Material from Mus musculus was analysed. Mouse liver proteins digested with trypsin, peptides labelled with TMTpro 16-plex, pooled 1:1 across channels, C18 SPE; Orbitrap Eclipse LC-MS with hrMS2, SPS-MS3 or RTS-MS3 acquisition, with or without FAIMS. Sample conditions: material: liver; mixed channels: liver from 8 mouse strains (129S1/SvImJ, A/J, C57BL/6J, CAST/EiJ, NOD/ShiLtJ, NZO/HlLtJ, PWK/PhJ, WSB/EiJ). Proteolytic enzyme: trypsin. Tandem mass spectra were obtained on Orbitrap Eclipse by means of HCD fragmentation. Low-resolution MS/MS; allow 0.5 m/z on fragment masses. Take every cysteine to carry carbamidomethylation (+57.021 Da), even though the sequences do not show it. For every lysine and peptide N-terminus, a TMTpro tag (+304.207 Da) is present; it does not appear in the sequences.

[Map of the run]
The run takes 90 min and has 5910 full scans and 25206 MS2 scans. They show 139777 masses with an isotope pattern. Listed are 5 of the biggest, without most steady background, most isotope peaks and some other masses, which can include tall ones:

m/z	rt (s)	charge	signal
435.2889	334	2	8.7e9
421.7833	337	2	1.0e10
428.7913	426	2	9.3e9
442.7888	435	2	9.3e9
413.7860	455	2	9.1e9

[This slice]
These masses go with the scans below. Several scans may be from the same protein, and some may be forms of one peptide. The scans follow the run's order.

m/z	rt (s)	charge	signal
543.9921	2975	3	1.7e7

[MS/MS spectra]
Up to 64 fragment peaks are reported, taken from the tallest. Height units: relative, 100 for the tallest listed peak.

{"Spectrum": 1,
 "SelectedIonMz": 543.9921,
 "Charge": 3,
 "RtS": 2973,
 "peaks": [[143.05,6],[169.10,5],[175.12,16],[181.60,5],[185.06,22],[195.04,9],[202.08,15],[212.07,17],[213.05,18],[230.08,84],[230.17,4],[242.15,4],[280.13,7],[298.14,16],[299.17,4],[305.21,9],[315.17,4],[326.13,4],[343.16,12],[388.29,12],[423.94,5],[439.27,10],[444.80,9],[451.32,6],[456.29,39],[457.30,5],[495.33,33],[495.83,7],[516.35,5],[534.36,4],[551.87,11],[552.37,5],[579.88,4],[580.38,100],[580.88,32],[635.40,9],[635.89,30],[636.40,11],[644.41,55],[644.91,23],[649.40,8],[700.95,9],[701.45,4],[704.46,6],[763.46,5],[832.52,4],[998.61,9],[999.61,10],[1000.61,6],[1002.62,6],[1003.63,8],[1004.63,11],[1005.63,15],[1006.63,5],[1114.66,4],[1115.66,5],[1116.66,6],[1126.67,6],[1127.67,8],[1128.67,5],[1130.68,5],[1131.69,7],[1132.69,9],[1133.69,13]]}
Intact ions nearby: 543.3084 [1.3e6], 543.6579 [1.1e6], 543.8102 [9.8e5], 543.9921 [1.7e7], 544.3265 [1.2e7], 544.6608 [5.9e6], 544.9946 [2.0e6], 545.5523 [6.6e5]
Peak assignments: none made
Potential peptides: no confident match

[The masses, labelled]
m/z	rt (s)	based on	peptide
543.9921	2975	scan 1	unknown